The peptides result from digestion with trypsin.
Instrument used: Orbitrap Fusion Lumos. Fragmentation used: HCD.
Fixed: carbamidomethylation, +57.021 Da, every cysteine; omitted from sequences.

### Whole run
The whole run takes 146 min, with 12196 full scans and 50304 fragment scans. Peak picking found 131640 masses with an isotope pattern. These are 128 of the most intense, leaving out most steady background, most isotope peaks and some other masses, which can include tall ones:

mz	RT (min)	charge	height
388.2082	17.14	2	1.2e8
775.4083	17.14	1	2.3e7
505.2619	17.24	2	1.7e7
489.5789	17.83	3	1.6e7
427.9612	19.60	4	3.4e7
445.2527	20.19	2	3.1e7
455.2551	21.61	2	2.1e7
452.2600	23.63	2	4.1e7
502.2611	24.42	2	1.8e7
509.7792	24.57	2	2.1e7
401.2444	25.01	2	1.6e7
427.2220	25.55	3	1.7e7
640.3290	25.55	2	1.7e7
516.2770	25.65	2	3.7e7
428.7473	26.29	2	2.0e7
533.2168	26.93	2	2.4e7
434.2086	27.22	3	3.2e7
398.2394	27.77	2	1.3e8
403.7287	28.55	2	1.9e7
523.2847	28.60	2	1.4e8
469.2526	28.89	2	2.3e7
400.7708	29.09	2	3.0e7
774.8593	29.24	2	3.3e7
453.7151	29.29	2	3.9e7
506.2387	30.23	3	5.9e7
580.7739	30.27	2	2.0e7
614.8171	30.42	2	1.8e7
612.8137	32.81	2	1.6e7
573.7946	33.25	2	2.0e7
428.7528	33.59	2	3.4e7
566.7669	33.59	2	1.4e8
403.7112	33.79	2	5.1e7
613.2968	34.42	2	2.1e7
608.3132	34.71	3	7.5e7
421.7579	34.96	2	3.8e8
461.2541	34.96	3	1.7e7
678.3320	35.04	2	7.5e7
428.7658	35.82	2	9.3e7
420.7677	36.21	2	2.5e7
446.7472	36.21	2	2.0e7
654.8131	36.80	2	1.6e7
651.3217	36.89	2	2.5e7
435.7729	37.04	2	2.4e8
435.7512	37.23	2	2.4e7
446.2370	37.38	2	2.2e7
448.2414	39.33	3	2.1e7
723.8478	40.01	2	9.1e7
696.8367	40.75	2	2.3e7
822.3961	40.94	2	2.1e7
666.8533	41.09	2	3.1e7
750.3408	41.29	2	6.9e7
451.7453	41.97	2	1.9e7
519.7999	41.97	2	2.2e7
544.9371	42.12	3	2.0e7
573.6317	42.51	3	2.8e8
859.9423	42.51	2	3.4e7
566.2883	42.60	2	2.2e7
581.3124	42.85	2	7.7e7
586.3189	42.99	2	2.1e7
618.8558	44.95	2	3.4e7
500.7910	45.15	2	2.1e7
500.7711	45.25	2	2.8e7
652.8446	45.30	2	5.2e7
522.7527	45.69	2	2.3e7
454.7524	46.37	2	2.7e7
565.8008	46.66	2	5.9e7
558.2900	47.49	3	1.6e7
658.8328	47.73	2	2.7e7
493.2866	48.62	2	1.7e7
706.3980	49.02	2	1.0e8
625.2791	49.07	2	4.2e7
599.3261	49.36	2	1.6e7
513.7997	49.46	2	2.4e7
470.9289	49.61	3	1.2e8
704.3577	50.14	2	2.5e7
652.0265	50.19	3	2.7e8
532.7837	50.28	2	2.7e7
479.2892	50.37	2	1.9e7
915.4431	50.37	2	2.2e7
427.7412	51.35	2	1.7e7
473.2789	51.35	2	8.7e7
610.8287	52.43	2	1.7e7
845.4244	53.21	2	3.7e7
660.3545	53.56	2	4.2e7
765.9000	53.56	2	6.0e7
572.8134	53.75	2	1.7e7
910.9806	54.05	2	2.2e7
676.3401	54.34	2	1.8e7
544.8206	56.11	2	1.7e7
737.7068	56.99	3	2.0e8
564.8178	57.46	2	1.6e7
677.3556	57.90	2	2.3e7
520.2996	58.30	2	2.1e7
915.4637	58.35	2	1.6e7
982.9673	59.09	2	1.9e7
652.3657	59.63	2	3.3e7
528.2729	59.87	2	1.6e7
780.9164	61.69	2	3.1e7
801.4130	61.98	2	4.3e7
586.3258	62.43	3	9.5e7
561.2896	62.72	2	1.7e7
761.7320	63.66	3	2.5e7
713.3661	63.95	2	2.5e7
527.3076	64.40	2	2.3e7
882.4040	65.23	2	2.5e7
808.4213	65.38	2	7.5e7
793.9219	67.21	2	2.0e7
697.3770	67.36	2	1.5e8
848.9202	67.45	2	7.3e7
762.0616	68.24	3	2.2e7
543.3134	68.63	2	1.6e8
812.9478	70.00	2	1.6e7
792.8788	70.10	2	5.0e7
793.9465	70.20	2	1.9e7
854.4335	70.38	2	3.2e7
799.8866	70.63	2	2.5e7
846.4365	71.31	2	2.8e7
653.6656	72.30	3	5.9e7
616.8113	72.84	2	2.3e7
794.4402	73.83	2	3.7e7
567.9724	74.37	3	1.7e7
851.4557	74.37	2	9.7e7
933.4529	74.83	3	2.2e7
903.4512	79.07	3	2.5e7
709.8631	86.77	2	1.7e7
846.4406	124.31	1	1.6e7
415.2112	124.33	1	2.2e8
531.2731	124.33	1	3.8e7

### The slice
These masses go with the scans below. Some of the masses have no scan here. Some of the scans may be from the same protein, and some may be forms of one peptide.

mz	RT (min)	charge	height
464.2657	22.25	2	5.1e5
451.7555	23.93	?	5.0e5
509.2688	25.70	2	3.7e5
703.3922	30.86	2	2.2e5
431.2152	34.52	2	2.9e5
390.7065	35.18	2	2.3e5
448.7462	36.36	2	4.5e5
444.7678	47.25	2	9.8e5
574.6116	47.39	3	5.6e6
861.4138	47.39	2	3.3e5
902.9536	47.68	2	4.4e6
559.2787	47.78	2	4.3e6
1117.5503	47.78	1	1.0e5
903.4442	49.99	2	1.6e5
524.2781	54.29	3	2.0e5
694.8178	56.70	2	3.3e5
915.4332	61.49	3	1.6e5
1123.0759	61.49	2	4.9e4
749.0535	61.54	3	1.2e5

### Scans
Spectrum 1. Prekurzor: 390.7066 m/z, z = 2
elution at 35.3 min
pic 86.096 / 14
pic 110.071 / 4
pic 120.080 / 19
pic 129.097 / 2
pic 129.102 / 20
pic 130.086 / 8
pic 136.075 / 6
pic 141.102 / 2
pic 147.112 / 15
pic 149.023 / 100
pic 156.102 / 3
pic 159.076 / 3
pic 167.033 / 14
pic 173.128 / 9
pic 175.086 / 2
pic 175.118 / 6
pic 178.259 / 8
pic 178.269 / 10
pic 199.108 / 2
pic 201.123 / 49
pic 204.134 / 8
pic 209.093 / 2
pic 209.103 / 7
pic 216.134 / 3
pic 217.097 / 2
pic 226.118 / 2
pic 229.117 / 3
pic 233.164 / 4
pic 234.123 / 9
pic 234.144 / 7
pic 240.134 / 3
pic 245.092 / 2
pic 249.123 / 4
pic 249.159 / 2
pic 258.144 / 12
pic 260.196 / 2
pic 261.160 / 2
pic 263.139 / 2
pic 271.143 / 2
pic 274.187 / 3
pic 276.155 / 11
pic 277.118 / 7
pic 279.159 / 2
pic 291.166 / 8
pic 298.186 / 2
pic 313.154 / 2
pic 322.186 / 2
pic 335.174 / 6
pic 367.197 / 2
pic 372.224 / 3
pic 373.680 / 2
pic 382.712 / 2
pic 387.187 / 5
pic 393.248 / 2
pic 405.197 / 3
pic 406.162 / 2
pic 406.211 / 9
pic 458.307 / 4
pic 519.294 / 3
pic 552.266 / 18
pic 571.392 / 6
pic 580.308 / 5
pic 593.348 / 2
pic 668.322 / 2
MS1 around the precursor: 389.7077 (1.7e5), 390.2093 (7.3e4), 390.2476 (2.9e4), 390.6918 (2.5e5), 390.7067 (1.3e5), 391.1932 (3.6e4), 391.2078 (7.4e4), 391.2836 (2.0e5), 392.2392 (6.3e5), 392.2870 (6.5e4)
Peak identities: 147.11 [y1 +K], 204.13 [y2 +G], 335.17 [y3 +M], 406.21 [y4 +A], 519.29 [y5 +I], 129.10 [y1-H2O], 130.09 [y1-NH3], 245.09 [b2-NH3], 234.12 [a2], 86.10 [immonium L/I], 120.08 [immonium F]
Assignment: NFIAMGK, 99%

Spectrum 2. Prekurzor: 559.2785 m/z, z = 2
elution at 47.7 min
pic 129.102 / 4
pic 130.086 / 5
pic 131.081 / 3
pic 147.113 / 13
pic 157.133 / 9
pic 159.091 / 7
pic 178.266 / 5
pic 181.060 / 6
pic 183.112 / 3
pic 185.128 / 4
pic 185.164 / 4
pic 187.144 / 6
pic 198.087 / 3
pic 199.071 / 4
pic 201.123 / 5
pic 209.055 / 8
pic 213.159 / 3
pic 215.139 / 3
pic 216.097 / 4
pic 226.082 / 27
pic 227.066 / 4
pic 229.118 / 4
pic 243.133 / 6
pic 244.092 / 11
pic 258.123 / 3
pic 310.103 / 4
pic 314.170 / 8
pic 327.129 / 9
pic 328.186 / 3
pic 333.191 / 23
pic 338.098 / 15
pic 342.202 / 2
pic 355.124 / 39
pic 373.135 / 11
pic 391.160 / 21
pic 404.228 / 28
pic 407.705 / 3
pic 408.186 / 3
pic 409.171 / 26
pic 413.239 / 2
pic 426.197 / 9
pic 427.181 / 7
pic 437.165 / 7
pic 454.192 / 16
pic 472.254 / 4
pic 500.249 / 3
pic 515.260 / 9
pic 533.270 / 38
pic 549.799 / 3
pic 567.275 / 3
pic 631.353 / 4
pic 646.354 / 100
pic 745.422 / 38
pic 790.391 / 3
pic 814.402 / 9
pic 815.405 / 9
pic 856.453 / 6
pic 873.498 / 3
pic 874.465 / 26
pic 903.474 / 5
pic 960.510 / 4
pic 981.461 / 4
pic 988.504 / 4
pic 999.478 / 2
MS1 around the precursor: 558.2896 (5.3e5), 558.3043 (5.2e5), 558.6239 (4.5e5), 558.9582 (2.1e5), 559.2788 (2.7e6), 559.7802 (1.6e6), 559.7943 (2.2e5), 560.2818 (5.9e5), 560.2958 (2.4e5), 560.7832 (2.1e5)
Peak identities: 147.11 [y1 +K], 333.19 [y2 +W], 404.23 [y3 +A], 533.27 [y4 +E], 646.35 [y5 +L], 745.42 [y6 +V], 874.47 [y7 +E], 988.50 [y8 +N], 244.09 [b2 +EN], 373.14 [b3 +E], 129.10 [y1-H2O], 130.09 [y1-NH3], 515.26 [y4-H2O], 856.45 [y7-H2O], 226.08 [b2-H2O], 227.07 [b2-NH3], 355.12 [b3-H2O], 454.19 [b4-H2O], 567.28 [b5-H2O], 216.10 [a2], 185.16 [int VL-CO], 201.12 [int EV-CO], 213.16 [int VL], 215.14 [int LE-CO], 229.12 [int EV], 243.13 [int LE], 258.12 [int AW], 314.17 [int LEA], 342.20 [int EVL], 413.24 [int VLEA], 500.25 [int LEAW], 159.09 [immonium W]
Assignment: ENEVLEAWK, 99%

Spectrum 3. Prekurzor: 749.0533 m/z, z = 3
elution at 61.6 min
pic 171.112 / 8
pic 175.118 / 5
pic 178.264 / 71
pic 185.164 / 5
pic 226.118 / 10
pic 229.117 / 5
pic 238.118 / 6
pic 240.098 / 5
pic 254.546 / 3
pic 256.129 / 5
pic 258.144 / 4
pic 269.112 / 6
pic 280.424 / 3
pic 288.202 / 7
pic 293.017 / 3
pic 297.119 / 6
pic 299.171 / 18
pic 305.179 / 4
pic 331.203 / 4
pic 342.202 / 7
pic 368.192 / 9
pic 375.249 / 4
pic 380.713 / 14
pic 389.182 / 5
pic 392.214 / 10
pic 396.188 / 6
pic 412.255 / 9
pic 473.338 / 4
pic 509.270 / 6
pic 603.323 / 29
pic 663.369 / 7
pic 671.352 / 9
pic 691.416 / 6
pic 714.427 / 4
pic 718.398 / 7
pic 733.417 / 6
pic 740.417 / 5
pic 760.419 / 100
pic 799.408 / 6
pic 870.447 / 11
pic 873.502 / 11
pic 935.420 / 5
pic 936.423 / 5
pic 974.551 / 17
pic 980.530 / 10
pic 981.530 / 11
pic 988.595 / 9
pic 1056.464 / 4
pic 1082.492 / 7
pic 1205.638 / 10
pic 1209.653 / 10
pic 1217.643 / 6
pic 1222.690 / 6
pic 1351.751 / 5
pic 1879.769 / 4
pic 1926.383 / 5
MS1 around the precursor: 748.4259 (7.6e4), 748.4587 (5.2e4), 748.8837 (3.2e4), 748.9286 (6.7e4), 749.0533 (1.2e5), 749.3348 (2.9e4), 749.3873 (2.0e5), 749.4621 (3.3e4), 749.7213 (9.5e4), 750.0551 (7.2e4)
Peak identities: 305.18 [y3 +ASK], 392.21 [y4 +S], 663.37 [y7 +SAL], 760.42 [y8 +P], 380.71 [y8^2+], 873.50 [y9 +L], 974.55 [y10 +T], 1217.64 [y13 +N(deam)GA], 171.11 [b2 +AV], 299.17 [b3 +Q], 412.26 [b4 +L], 671.35 [b6 +MQ], 799.41 [b7 +Q], 870.45 [b8 +A], 238.12 [int PSA-H2O], 256.13 [int PSA]
Assignment: AVQLMQQAASN(deam)GATLPSALSASK, 90%

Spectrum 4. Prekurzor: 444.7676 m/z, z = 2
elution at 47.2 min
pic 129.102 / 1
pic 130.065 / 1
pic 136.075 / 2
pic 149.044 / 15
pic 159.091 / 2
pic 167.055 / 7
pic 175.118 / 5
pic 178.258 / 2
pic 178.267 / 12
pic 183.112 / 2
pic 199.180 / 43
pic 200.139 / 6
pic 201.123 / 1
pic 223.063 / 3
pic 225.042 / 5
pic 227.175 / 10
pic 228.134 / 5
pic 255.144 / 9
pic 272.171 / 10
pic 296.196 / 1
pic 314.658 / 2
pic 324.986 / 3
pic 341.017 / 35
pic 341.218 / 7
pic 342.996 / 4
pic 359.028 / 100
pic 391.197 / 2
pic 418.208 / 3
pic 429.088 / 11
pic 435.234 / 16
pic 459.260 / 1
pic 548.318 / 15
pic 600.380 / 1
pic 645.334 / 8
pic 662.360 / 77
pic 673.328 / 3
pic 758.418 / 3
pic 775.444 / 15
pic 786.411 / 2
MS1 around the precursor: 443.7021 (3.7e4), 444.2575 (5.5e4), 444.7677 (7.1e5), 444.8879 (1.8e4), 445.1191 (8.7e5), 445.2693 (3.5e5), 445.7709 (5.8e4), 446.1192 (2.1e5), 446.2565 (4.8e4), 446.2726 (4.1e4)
Peak identities: 175.12 [y1 +R], 272.17 [y2 +P], 435.23 [y3 +Y], 548.32 [y4 +L], 662.36 [y5 +N], 775.44 [y6 +L], 227.18 [b2 +LL], 341.22 [b3 +N], 255.14 [y2-NH3], 418.21 [y3-NH3], 645.33 [y5-NH3], 758.42 [y6-NH3], 199.18 [a2], 200.14 [int LN-CO], 228.13 [int LN], 391.20 [int NLY], 136.08 [immonium Y]
Assignment: LLNLYPR, 99%

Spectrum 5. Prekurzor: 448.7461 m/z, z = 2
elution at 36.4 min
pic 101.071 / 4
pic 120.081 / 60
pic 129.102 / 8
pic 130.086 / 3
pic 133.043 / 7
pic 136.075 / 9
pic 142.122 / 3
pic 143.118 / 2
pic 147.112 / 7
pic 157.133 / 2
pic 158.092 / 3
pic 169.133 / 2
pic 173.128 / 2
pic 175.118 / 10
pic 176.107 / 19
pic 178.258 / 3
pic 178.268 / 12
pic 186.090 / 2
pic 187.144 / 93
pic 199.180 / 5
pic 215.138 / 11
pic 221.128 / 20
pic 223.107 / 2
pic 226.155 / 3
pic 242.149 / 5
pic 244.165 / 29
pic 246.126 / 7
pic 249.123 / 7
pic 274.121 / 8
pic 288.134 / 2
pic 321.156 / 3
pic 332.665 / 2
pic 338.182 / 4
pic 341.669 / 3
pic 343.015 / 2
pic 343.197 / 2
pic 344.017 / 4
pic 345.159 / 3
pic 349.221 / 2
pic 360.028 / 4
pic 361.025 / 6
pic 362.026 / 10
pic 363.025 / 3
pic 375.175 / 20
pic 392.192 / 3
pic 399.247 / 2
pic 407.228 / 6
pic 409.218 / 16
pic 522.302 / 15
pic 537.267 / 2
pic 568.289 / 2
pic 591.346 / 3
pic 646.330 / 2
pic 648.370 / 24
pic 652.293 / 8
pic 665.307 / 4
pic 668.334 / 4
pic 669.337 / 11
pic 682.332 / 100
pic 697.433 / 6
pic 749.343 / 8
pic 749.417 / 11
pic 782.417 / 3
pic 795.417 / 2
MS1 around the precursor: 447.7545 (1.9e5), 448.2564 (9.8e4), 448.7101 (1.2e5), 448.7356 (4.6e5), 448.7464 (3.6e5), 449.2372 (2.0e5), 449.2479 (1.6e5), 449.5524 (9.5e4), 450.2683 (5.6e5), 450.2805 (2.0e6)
Peak identities: 147.11 [y1 +K], 244.17 [y2 +P], 407.23 [y3 +Y], 591.35 [y5 +AL], 648.37 [y6 +G], 749.42 [y7 +T], 249.12 [b2 +FT], 129.10 [y1-H2O], 130.09 [y1-NH3], 226.16 [y2-H2O], 288.13 [b3-H2O], 221.13 [a2], 242.15 [int GAL], 343.20 [int TGAL], 120.08 [immonium F], 136.08 [immonium Y]
Assignment: FTGALYPK, 99%
Further peaks fit a co-eluting peptide: TICIAYR (2+, m/z 448.74): 175.12 [y1], 215.14 [b2], 338.18 [y2], 409.22 [y3], 522.30 [y4], 682.33 [y5], 795.42 [y6]

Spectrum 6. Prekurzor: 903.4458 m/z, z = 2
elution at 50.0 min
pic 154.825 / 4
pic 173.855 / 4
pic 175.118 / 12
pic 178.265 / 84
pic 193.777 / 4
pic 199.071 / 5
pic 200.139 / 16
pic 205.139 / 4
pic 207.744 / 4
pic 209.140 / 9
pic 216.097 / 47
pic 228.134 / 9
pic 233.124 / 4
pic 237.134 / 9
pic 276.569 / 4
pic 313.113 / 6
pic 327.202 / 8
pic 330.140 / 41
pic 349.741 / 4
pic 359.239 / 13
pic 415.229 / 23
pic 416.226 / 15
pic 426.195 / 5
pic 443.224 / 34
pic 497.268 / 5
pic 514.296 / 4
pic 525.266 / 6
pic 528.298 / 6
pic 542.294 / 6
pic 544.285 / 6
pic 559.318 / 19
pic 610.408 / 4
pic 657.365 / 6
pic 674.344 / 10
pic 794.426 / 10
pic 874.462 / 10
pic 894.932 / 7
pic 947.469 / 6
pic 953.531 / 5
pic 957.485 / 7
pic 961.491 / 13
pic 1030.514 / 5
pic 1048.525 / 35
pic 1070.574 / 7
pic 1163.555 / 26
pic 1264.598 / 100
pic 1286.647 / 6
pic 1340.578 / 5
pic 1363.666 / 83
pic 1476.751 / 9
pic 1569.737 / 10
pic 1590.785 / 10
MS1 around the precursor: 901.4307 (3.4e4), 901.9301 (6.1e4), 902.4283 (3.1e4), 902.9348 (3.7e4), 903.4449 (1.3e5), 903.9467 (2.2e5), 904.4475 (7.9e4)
Peak identities: 175.12 [y1 +R], 359.24 [y3 +AI], 559.32 [y5 +AE], 674.34 [y6 +N(deam)], 874.46 [y8 +SL], 961.49 [y9 +S], 1048.53 [y10 +S], 1163.56 [y11 +D], 1264.60 [y12 +T], 1363.67 [y13 +V], 1476.75 [y14 +I], 1590.79 [y15 +N], 216.10 [b2 +SQ], 330.14 [b3 +N], 443.22 [b4 +I], 542.29 [b5 +V], 1030.51 [y10-H2O], 199.07 [b2-NH3], 313.11 [b3-NH3], 426.20 [b4-NH3], 525.27 [b5-NH3], 415.23 [a4], 514.30 [a5], 894.93 [precursor-NH3^2+], 200.14 [int NI-CO], 228.13 [int NI], 327.20 [int NIV]
Assignment: SQNIVTDSSSLN(deam)AEAIR, 99%

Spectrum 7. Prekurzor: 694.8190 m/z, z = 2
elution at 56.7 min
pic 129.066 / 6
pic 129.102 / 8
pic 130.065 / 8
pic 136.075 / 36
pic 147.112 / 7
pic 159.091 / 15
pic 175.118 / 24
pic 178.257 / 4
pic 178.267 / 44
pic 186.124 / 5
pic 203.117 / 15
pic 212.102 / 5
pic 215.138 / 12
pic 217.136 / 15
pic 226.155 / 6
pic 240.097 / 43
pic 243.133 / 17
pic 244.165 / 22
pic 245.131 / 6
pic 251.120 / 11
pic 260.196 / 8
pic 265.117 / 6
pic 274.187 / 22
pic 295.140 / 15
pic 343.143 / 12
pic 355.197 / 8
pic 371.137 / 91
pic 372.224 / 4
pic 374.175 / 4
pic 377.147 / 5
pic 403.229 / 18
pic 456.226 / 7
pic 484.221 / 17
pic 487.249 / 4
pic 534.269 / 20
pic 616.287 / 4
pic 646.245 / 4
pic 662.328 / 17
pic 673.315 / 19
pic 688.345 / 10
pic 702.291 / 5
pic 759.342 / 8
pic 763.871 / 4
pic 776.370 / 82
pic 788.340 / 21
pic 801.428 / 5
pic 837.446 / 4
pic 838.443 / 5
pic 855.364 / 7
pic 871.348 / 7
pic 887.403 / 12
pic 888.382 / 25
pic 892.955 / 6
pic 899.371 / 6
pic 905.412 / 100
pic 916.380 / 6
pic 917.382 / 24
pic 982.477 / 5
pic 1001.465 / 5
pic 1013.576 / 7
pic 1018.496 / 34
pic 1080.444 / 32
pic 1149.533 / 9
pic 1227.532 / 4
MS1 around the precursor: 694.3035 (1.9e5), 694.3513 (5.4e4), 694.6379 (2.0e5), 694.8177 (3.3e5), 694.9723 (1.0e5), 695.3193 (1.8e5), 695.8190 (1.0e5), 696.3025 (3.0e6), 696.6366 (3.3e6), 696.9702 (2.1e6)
Peak identities: 175.12 [y1 +R], 274.19 [y2 +V], 403.23 [y3 +E], 534.27 [y4 +M], 662.33 [y5 +Q], 776.37 [y6 +N], 905.41 [y7 +E], 1018.50 [y8 +L], 1149.53 [y9 +M], 240.10 [b2 +(pyro)-QQ], 371.14 [b3 +M], 484.22 [b4 +L], 855.36 [b7 +ENQ], 759.34 [y6-NH3], 887.40 [y7-H2O], 888.38 [y7-NH3], 1001.47 [y8-NH3], 212.10 [a2], 343.14 [a3], 456.23 [a4], 215.14 [int LE-CO], 217.14 [int ML-CO], 243.13 [int LE], 245.13 [int ML], 374.18 [int MLE]
Assignment: (pyro)-QQMLENQMEVR, 99%

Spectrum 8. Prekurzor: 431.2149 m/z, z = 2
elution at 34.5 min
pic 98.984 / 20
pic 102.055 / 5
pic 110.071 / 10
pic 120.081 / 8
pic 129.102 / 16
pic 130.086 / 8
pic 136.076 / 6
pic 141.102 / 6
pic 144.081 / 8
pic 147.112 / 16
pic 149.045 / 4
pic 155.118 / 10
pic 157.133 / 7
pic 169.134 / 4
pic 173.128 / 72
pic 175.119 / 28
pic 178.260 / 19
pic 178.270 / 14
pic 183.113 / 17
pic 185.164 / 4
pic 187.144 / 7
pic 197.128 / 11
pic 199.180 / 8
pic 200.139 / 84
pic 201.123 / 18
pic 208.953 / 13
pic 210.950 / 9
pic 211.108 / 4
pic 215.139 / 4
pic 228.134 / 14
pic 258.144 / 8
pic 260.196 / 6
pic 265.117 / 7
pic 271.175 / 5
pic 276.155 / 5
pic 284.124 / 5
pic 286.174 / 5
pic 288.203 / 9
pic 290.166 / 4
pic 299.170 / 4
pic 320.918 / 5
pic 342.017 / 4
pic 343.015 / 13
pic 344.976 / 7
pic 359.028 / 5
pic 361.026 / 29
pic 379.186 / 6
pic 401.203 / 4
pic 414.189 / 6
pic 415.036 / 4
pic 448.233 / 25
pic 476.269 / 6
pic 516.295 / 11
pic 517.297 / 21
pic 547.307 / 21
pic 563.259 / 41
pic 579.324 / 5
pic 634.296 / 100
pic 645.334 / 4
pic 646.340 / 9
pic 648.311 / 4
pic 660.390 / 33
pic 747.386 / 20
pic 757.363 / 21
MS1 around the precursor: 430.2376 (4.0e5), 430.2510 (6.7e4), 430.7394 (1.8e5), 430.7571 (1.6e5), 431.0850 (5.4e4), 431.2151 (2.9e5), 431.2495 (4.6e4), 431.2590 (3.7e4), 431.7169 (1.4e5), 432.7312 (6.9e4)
Peak identities: 175.12 [y1 +R], 288.20 [y2 +L], 448.23 [y3 +C], 563.26 [y4 +D], 634.30 [y5 +A], 747.39 [y6 +L], 228.13 [b2 +NL], 299.17 [b3 +A], 211.11 [b2-NH3], 200.14 [a2], 271.18 [a3]
Assignment: NLADCLR, 95%

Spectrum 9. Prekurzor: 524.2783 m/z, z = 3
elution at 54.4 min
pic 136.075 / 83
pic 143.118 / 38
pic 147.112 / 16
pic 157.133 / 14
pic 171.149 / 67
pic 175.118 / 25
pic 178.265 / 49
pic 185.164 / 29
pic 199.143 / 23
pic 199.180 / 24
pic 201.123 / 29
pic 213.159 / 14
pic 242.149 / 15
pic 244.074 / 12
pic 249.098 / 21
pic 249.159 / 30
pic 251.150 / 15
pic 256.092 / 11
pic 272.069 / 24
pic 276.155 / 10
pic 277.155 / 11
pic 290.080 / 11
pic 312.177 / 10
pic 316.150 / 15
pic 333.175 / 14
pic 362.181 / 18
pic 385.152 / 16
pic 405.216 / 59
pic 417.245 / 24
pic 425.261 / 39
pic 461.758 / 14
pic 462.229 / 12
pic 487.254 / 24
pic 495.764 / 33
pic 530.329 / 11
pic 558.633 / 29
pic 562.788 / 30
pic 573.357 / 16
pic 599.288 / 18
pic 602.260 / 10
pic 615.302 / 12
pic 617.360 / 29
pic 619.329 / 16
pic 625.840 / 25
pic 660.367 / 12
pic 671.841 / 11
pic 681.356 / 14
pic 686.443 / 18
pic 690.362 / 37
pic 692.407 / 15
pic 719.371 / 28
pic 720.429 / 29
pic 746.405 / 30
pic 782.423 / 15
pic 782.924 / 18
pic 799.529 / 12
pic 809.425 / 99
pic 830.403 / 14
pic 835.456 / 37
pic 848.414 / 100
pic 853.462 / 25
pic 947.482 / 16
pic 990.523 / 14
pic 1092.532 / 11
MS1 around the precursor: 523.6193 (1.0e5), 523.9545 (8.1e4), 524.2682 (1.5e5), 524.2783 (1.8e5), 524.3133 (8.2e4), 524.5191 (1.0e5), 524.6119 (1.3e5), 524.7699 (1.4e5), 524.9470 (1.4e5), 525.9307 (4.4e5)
Peak identities: 175.12 [y1 +R], 462.23 [y4 +DAT], 599.29 [y5 +H], 809.43 [y7 +PL], 405.22 [y7^2+], 461.76 [y8^2+ +I], 562.79 [y10^2+ +SD], 619.33 [y11^2+ +L], 143.12 [a2], 316.15 [int LSD], 136.08 [immonium Y]
Assignment: GLYLSDIPLHDATR, 99%
Further peaks fit a co-eluting peptide: IILHNTMESLLER (3+, m/z 523.62): 417.25 [y3], 530.33 [y4], 617.36 [y5], 692.41 [b6], 746.41 [y6], 1092.53 [y9]

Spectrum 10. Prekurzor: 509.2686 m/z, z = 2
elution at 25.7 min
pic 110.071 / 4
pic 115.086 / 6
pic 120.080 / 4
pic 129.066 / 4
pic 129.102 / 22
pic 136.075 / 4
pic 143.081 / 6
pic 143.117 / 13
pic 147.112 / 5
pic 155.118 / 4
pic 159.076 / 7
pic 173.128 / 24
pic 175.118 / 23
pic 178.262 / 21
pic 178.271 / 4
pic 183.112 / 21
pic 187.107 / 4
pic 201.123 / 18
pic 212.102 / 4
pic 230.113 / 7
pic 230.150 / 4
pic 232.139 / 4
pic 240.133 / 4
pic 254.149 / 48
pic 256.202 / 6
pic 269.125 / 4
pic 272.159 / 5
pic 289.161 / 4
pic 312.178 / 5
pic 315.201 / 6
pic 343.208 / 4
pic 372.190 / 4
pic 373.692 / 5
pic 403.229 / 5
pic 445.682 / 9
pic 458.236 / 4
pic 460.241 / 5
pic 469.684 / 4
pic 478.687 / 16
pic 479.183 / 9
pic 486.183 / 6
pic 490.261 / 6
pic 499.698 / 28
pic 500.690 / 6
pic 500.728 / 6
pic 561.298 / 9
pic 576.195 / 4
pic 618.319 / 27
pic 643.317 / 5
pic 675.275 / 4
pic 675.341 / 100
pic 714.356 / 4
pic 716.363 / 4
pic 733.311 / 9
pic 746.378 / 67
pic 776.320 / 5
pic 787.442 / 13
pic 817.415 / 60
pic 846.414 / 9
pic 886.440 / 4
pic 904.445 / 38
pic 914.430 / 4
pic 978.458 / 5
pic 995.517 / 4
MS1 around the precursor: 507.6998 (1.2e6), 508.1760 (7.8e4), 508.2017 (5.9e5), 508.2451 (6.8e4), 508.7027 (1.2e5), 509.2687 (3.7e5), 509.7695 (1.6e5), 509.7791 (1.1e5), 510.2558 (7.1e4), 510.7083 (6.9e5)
Peak identities: 175.12 [y1 +R], 403.23 [y3 +LD], 561.30 [y5 +GT], 618.32 [y6 +G], 675.34 [y7 +G], 746.38 [y8 +A], 373.69 [y8^2+], 817.42 [y9 +A], 904.45 [y10 +S], 201.12 [b2 +LS], 272.16 [b3 +A], 886.44 [y10-H2O], 183.11 [b2-H2O], 254.15 [b3-H2O], 173.13 [a2], 115.09 [int AA-CO], 129.07 [int AG], 143.08 [int AA], 159.08 [int SA], 212.10 [int SAA-H2O], 230.11 [int SAA]
Assignment: LSAAGGGTLDR, 99%

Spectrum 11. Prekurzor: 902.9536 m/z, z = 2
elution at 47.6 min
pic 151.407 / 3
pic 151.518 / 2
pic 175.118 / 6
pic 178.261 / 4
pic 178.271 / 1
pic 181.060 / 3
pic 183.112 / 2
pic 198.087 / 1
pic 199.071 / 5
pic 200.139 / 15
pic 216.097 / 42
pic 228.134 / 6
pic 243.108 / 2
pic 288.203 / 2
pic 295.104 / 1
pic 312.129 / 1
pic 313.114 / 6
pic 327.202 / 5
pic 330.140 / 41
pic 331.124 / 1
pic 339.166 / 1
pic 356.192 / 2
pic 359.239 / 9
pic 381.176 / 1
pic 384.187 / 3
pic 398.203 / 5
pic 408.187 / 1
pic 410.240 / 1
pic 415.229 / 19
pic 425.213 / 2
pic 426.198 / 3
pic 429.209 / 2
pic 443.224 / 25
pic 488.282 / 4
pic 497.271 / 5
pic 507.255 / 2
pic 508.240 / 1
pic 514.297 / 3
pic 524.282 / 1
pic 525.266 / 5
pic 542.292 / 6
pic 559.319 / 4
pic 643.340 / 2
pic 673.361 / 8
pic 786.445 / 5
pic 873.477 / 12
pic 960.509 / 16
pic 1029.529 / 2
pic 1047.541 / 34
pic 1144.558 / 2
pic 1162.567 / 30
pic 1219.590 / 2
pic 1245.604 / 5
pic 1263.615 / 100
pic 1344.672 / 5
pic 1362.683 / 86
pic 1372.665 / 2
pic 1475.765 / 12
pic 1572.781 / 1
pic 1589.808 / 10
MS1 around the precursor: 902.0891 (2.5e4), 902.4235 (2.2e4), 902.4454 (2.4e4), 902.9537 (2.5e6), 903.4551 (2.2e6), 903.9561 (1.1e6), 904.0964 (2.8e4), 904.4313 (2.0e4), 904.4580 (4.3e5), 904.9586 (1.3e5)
Compared with scan 6, the neutral mass is about 0.98 Da lighter. Shared peaks include scan 6's b2, b3, b4, b5, y1, y3 and y5. Moved by the same mass: that scan's y6 to 673.36, y8 to 873.48, y9 to 960.51, y10 to 1047.54, y11 to 1162.57.
Peak identities: 175.12 [y1 +R], 288.20 [y2 +I], 359.24 [y3 +A], 488.28 [y4 +E], 559.32 [y5 +A], 673.36 [y6 +N], 786.45 [y7 +L], 873.48 [y8 +S], 960.51 [y9 +S], 1047.54 [y10 +S], 1162.57 [y11 +D], 1263.62 [y12 +T], 1362.68 [y13 +V], 1475.77 [y14 +I], 1589.81 [y15 +N], 216.10 [b2 +SQ], 330.14 [b3 +N], 443.22 [b4 +I], 542.29 [b5 +V], 643.34 [b6 +T], 1029.53 [y10-H2O], 1144.56 [y11-H2O], 1245.60 [y12-H2O], 1344.67 [y13-H2O], 1572.78 [y15-NH3], 198.09 [b2-H2O], 199.07 [b2-NH3], 312.13 [b3-H2O], 313.11 [b3-NH3], 425.21 [b4-H2O], 426.20 [b4-NH3], 525.27 [b5-NH3], 415.23 [a4], 514.30 [a5], 200.14 [int NI-CO], 228.13 [int NI], 243.11 [int QN], 327.20 [int NIV], 356.19 [int QNI]
Assignment: SQNIVTDSSSLNAEAIR, 99%

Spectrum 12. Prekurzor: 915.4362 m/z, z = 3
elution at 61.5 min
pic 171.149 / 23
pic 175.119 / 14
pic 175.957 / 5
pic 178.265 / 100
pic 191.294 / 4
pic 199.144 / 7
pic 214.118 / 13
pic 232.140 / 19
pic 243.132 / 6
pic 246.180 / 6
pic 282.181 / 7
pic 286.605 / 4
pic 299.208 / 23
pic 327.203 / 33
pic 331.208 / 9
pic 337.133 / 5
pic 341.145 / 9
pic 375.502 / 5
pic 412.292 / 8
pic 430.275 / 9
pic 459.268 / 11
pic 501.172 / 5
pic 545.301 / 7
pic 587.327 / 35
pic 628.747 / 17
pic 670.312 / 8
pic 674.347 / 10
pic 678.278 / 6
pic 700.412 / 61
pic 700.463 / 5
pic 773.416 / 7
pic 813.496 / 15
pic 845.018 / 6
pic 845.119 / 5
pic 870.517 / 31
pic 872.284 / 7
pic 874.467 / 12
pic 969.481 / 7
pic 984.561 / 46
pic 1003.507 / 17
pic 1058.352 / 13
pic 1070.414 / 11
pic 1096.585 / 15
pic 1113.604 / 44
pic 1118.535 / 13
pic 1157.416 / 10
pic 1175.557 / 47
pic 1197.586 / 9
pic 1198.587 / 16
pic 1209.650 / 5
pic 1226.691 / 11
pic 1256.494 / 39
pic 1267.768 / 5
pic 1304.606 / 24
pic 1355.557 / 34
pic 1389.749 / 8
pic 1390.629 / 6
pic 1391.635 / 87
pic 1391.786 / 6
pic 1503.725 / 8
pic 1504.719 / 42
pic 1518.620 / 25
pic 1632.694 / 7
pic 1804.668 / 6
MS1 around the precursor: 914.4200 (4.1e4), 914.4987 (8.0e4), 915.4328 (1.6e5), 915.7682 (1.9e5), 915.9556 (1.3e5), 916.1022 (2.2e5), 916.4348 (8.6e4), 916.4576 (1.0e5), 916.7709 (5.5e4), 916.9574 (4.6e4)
Peak identities: 175.12 [y1 +R], 232.14 [y2 +G], 331.21 [y3 +V], 459.27 [y4 +Q], 587.33 [y5 +Q], 700.41 [y6 +I], 813.50 [y7 +I], 870.52 [y8 +G], 984.56 [y9 +N], 1113.60 [y10 +E], 1226.69 [y11 +I], 1389.75 [y12 +Y], 199.14 [b2 +VV], 1070.41 [b9], 1256.49 [b11 +AD], 628.75 [b11^2+], 1355.56 [b12 +V], 678.28 [b12^2+], 1518.62 [b13 +Y], 1096.59 [y10-NH3], 1209.65 [y11-NH3], 171.15 [a2], 214.12 [int VN], 243.13 [int IE]
Assignment: VVNDDCTHEADVYIENGIIQQVGR, 99%

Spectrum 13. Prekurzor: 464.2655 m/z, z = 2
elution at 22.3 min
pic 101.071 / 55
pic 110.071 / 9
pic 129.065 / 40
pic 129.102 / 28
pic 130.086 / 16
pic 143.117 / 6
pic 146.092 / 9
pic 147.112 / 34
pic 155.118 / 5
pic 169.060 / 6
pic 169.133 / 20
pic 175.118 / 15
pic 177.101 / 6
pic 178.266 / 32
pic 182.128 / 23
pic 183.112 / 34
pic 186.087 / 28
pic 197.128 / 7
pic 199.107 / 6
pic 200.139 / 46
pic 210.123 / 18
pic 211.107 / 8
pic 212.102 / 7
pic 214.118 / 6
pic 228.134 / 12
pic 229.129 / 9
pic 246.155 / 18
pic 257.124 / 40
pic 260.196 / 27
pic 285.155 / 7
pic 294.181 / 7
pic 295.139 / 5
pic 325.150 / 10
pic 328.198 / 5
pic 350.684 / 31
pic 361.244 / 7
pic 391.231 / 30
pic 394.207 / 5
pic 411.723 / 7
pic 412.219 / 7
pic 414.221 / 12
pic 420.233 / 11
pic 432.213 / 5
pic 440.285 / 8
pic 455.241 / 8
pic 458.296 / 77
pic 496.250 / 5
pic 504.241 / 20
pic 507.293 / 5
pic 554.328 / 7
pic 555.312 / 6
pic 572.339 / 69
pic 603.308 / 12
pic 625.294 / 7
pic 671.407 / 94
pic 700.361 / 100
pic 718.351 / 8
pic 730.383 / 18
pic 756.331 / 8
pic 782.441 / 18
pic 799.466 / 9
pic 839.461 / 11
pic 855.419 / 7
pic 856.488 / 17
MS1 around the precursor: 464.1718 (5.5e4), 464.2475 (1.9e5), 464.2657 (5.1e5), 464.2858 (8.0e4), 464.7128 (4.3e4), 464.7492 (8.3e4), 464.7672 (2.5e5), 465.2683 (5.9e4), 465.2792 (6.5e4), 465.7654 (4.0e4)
Peak identities: 147.11 [y1 +K], 260.20 [y2 +I], 361.24 [y3 +T], 458.30 [y4 +P], 572.34 [y5 +N], 671.41 [y6 +V], 799.47 [y7 +Q], 856.49 [y8 +G], 129.07 [b2 +AG], 257.12 [b3 +Q], 129.10 [y1-H2O], 130.09 [y1-NH3], 440.29 [y4-H2O], 554.33 [y5-H2O], 555.31 [y5-NH3], 782.44 [y7-NH3], 391.23 [y7-H2O^2+], 839.46 [y8-NH3], 420.23 [y8-NH3^2+], 101.07 [a2], 229.13 [a3], 186.09 [int GQ], 199.11 [int PT], 200.14 [int QV-CO], 212.10 [int NP], 214.12 [int VN], 228.13 [int QV], 285.16 [int GQV], 412.22 [int VNPT]
Assignment: AGQVNPTIK, 99%

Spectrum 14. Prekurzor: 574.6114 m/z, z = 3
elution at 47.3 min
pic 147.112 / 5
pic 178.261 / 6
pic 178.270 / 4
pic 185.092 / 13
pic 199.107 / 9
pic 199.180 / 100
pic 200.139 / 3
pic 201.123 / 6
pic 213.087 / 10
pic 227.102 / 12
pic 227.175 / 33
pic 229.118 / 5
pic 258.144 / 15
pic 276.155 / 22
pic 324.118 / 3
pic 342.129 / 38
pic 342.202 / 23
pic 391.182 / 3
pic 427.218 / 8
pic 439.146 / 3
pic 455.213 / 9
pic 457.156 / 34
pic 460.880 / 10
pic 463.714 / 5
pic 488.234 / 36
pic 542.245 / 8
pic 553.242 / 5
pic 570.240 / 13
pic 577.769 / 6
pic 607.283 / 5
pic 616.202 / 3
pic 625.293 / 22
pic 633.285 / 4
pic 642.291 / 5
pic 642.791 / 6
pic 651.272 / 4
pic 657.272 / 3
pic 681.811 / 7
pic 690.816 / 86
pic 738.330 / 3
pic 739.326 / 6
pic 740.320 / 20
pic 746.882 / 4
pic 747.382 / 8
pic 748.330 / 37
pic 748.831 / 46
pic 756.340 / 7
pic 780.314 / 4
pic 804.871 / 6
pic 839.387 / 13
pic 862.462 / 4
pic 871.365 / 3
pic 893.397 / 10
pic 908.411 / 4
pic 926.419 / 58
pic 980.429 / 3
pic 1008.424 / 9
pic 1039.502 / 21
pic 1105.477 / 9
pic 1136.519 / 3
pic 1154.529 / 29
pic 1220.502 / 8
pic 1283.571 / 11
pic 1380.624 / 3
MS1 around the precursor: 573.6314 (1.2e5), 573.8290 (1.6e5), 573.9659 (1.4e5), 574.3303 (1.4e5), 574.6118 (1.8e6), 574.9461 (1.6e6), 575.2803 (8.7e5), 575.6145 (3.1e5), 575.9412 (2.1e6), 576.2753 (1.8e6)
Peak identities: 147.11 [y1 +K], 276.16 [y2 +E], 391.18 [y3 +D], 488.23 [y4 +P], 625.29 [y5 +H], 740.32 [y6 +D], 839.39 [y7 +V], 926.42 [y8 +S], 463.71 [y8^2+], 1039.50 [y9 +I], 1154.53 [y10 +D], 577.77 [y10^2+], 1283.57 [y11 +E], 642.29 [y11^2+], 1380.62 [y12 +P], 690.82 [y12^2+], 460.88 [y12^3+], 748.33 [y13^2+ +D], 804.87 [y14^2+ +L], 227.18 [b2 +LL], 342.20 [b3 +D], 258.14 [y2-H2O], 607.28 [y5-H2O], 908.41 [y8-H2O], 1136.52 [y10-H2O], 633.29 [y11-H2O^2+], 681.81 [y12-H2O^2+], 739.33 [y13-H2O^2+], 199.18 [a2], 185.09 [int DP-CO], 199.11 [int PE-CO], 201.12 [int IS], 213.09 [int DP], 227.10 [int PE], 229.12 [int LD], 324.12 [int DPE-H2O], 342.13 [int DPE], 455.21 [int LDPE], 457.16 [int DPED], 542.25 [int PEDIS], 642.79 [y11^2+ M+1], 748.83 [y13^2+ M+1]
Assignment: LLDPEDISVDHPDEK, 99%

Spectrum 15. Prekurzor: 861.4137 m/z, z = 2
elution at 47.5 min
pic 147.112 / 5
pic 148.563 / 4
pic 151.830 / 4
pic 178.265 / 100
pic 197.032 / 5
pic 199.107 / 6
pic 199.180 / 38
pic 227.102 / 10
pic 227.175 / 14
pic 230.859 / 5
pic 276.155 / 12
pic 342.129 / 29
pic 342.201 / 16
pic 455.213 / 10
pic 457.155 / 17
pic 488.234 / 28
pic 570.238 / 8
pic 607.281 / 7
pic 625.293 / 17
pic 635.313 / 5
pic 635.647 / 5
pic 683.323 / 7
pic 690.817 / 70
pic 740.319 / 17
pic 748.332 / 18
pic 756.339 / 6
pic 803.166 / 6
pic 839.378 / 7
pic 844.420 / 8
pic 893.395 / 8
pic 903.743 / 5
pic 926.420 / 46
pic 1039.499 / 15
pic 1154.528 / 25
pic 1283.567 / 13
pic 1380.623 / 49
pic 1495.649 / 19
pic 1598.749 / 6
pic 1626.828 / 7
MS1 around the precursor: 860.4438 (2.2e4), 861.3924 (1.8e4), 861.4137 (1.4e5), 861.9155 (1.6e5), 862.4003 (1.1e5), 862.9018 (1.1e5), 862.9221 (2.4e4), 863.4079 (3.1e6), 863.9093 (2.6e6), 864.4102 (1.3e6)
Same neutral mass as scan 14, in a different charge state and at about the same time. The peaks in common include that scan's y6, y8, y9, y10, y11, y12, y12^2+ and y13^2+.
Peak identities: 147.11 [y1 +K], 276.16 [y2 +E], 488.23 [y4 +PD], 625.29 [y5 +H], 740.32 [y6 +D], 926.42 [y8 +SV], 1039.50 [y9 +I], 1154.53 [y10 +D], 1283.57 [y11 +E], 1380.62 [y12 +P], 690.82 [y12^2+], 1495.65 [y13 +D], 748.33 [y13^2+], 227.18 [b2 +LL], 342.20 [b3 +D], 683.32 [b6 +PED], 607.28 [y5-H2O], 199.18 [a2], 199.11 [int PE-CO], 227.10 [int PE], 342.13 [int DPE], 455.21 [int LDPE], 457.16 [int DPED]
Assignment: LLDPEDISVDHPDEK, 99%

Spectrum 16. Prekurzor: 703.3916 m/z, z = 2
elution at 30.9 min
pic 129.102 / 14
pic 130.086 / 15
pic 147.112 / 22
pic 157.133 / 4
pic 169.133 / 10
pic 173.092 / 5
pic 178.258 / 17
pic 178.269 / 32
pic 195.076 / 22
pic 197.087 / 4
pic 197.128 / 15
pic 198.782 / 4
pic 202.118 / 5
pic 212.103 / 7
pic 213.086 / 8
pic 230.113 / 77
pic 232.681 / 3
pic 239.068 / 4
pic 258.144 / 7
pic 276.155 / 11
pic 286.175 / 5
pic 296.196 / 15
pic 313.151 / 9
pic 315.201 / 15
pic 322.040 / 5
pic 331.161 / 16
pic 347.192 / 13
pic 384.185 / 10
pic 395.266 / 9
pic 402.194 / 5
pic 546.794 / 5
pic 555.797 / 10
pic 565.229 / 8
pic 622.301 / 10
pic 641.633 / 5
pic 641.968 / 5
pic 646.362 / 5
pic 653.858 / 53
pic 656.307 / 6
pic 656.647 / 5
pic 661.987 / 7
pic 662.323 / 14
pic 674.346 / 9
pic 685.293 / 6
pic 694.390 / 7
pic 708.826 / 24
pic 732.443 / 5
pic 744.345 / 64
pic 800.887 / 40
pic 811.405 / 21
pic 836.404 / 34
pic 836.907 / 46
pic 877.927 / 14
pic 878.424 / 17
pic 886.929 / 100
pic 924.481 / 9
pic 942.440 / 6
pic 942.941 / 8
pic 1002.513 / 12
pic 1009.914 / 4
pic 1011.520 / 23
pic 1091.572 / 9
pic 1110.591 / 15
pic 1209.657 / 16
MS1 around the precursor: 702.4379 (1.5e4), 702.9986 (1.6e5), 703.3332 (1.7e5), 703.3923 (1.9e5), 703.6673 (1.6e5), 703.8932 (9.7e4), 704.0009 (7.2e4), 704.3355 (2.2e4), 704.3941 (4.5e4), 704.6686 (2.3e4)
Peak identities: 147.11 [y1 +K], 315.20 [y3 +PA], 674.35 [y7], 811.41 [y8 +H], 924.48 [y9 +L], 1011.52 [y10 +S], 1110.59 [y11 +V], 555.80 [y11^2+], 1209.66 [y12 +V], 653.86 [y13^2+ +P], 197.13 [b2 +VP], 296.20 [b3 +V], 395.27 [b4 +V], 732.44 [b7 +SLH], 1091.57 [b11], 129.10 [y1-H2O], 130.09 [y1-NH3], 546.79 [y11-H2O^2+], 169.13 [a2], 694.39 [precursor-H2O^2+], 286.18 [int VVS]
Assignment: VPVVSLHSTGNPAK, 99%

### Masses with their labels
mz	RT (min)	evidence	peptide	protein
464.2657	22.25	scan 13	AGQVNPTIK	DPP10
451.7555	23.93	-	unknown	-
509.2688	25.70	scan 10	LSAAGGGTLDR	OLFM1
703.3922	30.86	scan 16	VPVVSLHSTGNPAK	DPP10
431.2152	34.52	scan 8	NLADCLR	PSMB2
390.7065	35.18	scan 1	NFIAMGK	BAIAP2
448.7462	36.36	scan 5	FTGALYPK	DPP10
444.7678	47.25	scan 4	LLNLYPR	DPYSL5
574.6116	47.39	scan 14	LLDPEDISVDHPDEK	SPTBN1
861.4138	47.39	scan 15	LLDPEDISVDHPDEK	SPTBN1
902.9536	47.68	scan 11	SQNIVTDSSSLNAEAIR	SPTBN1
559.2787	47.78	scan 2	ENEVLEAWK	SPTBN1
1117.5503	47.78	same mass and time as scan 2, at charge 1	ENEVLEAWK	SPTBN1
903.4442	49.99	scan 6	SQNIVTDSSSLN(deam)AEAIR	SPTBN1
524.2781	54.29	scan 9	GLYLSDIPLHDATR	GUCY1B1
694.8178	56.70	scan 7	(pyro)-QQMLENQMEVR	SPTBN1
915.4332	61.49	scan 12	VVNDDCTHEADVYIENGIIQQVGR	DPYSL5
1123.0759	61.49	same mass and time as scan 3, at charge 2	AVQLMQQAASN(deam)GATLPSALSASK	BAIAP2
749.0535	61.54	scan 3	AVQLMQQAASN(deam)GATLPSALSASK	BAIAP2

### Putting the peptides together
- Scans 1 and 3: 2 peptides of BAR/IMD domain-containing adapter protein 2 (BAIAP2, A0A096NTD4, Papio anubis). These scans cover residues 30-36 and 240-262 of its 552 residues.
- Scans 2, 6, 7, 11, 14 and 15: 4 peptides of Spectrin beta chain (SPTBN1, A0A096NAR9, Papio anubis). These scans cover residues 250-264, 1422-1432, 1548-1564 and 1886-1894 of its 2364 residues.
- Scans 4 and 12: 2 peptides of Dihydropyrimidinase-related protein 5 (DPYSL5, A0A096NYQ5, Papio anubis). These scans cover residues 17-40 and 384-390 of its 564 residues.
- Scans 5, 13 and 16: 3 peptides of Dipeptidyl peptidase like 10 (DPP10, A0A2I3N9R2, Papio anubis). These scans cover residues 273-280, 289-297 and 502-515 of its 800 residues.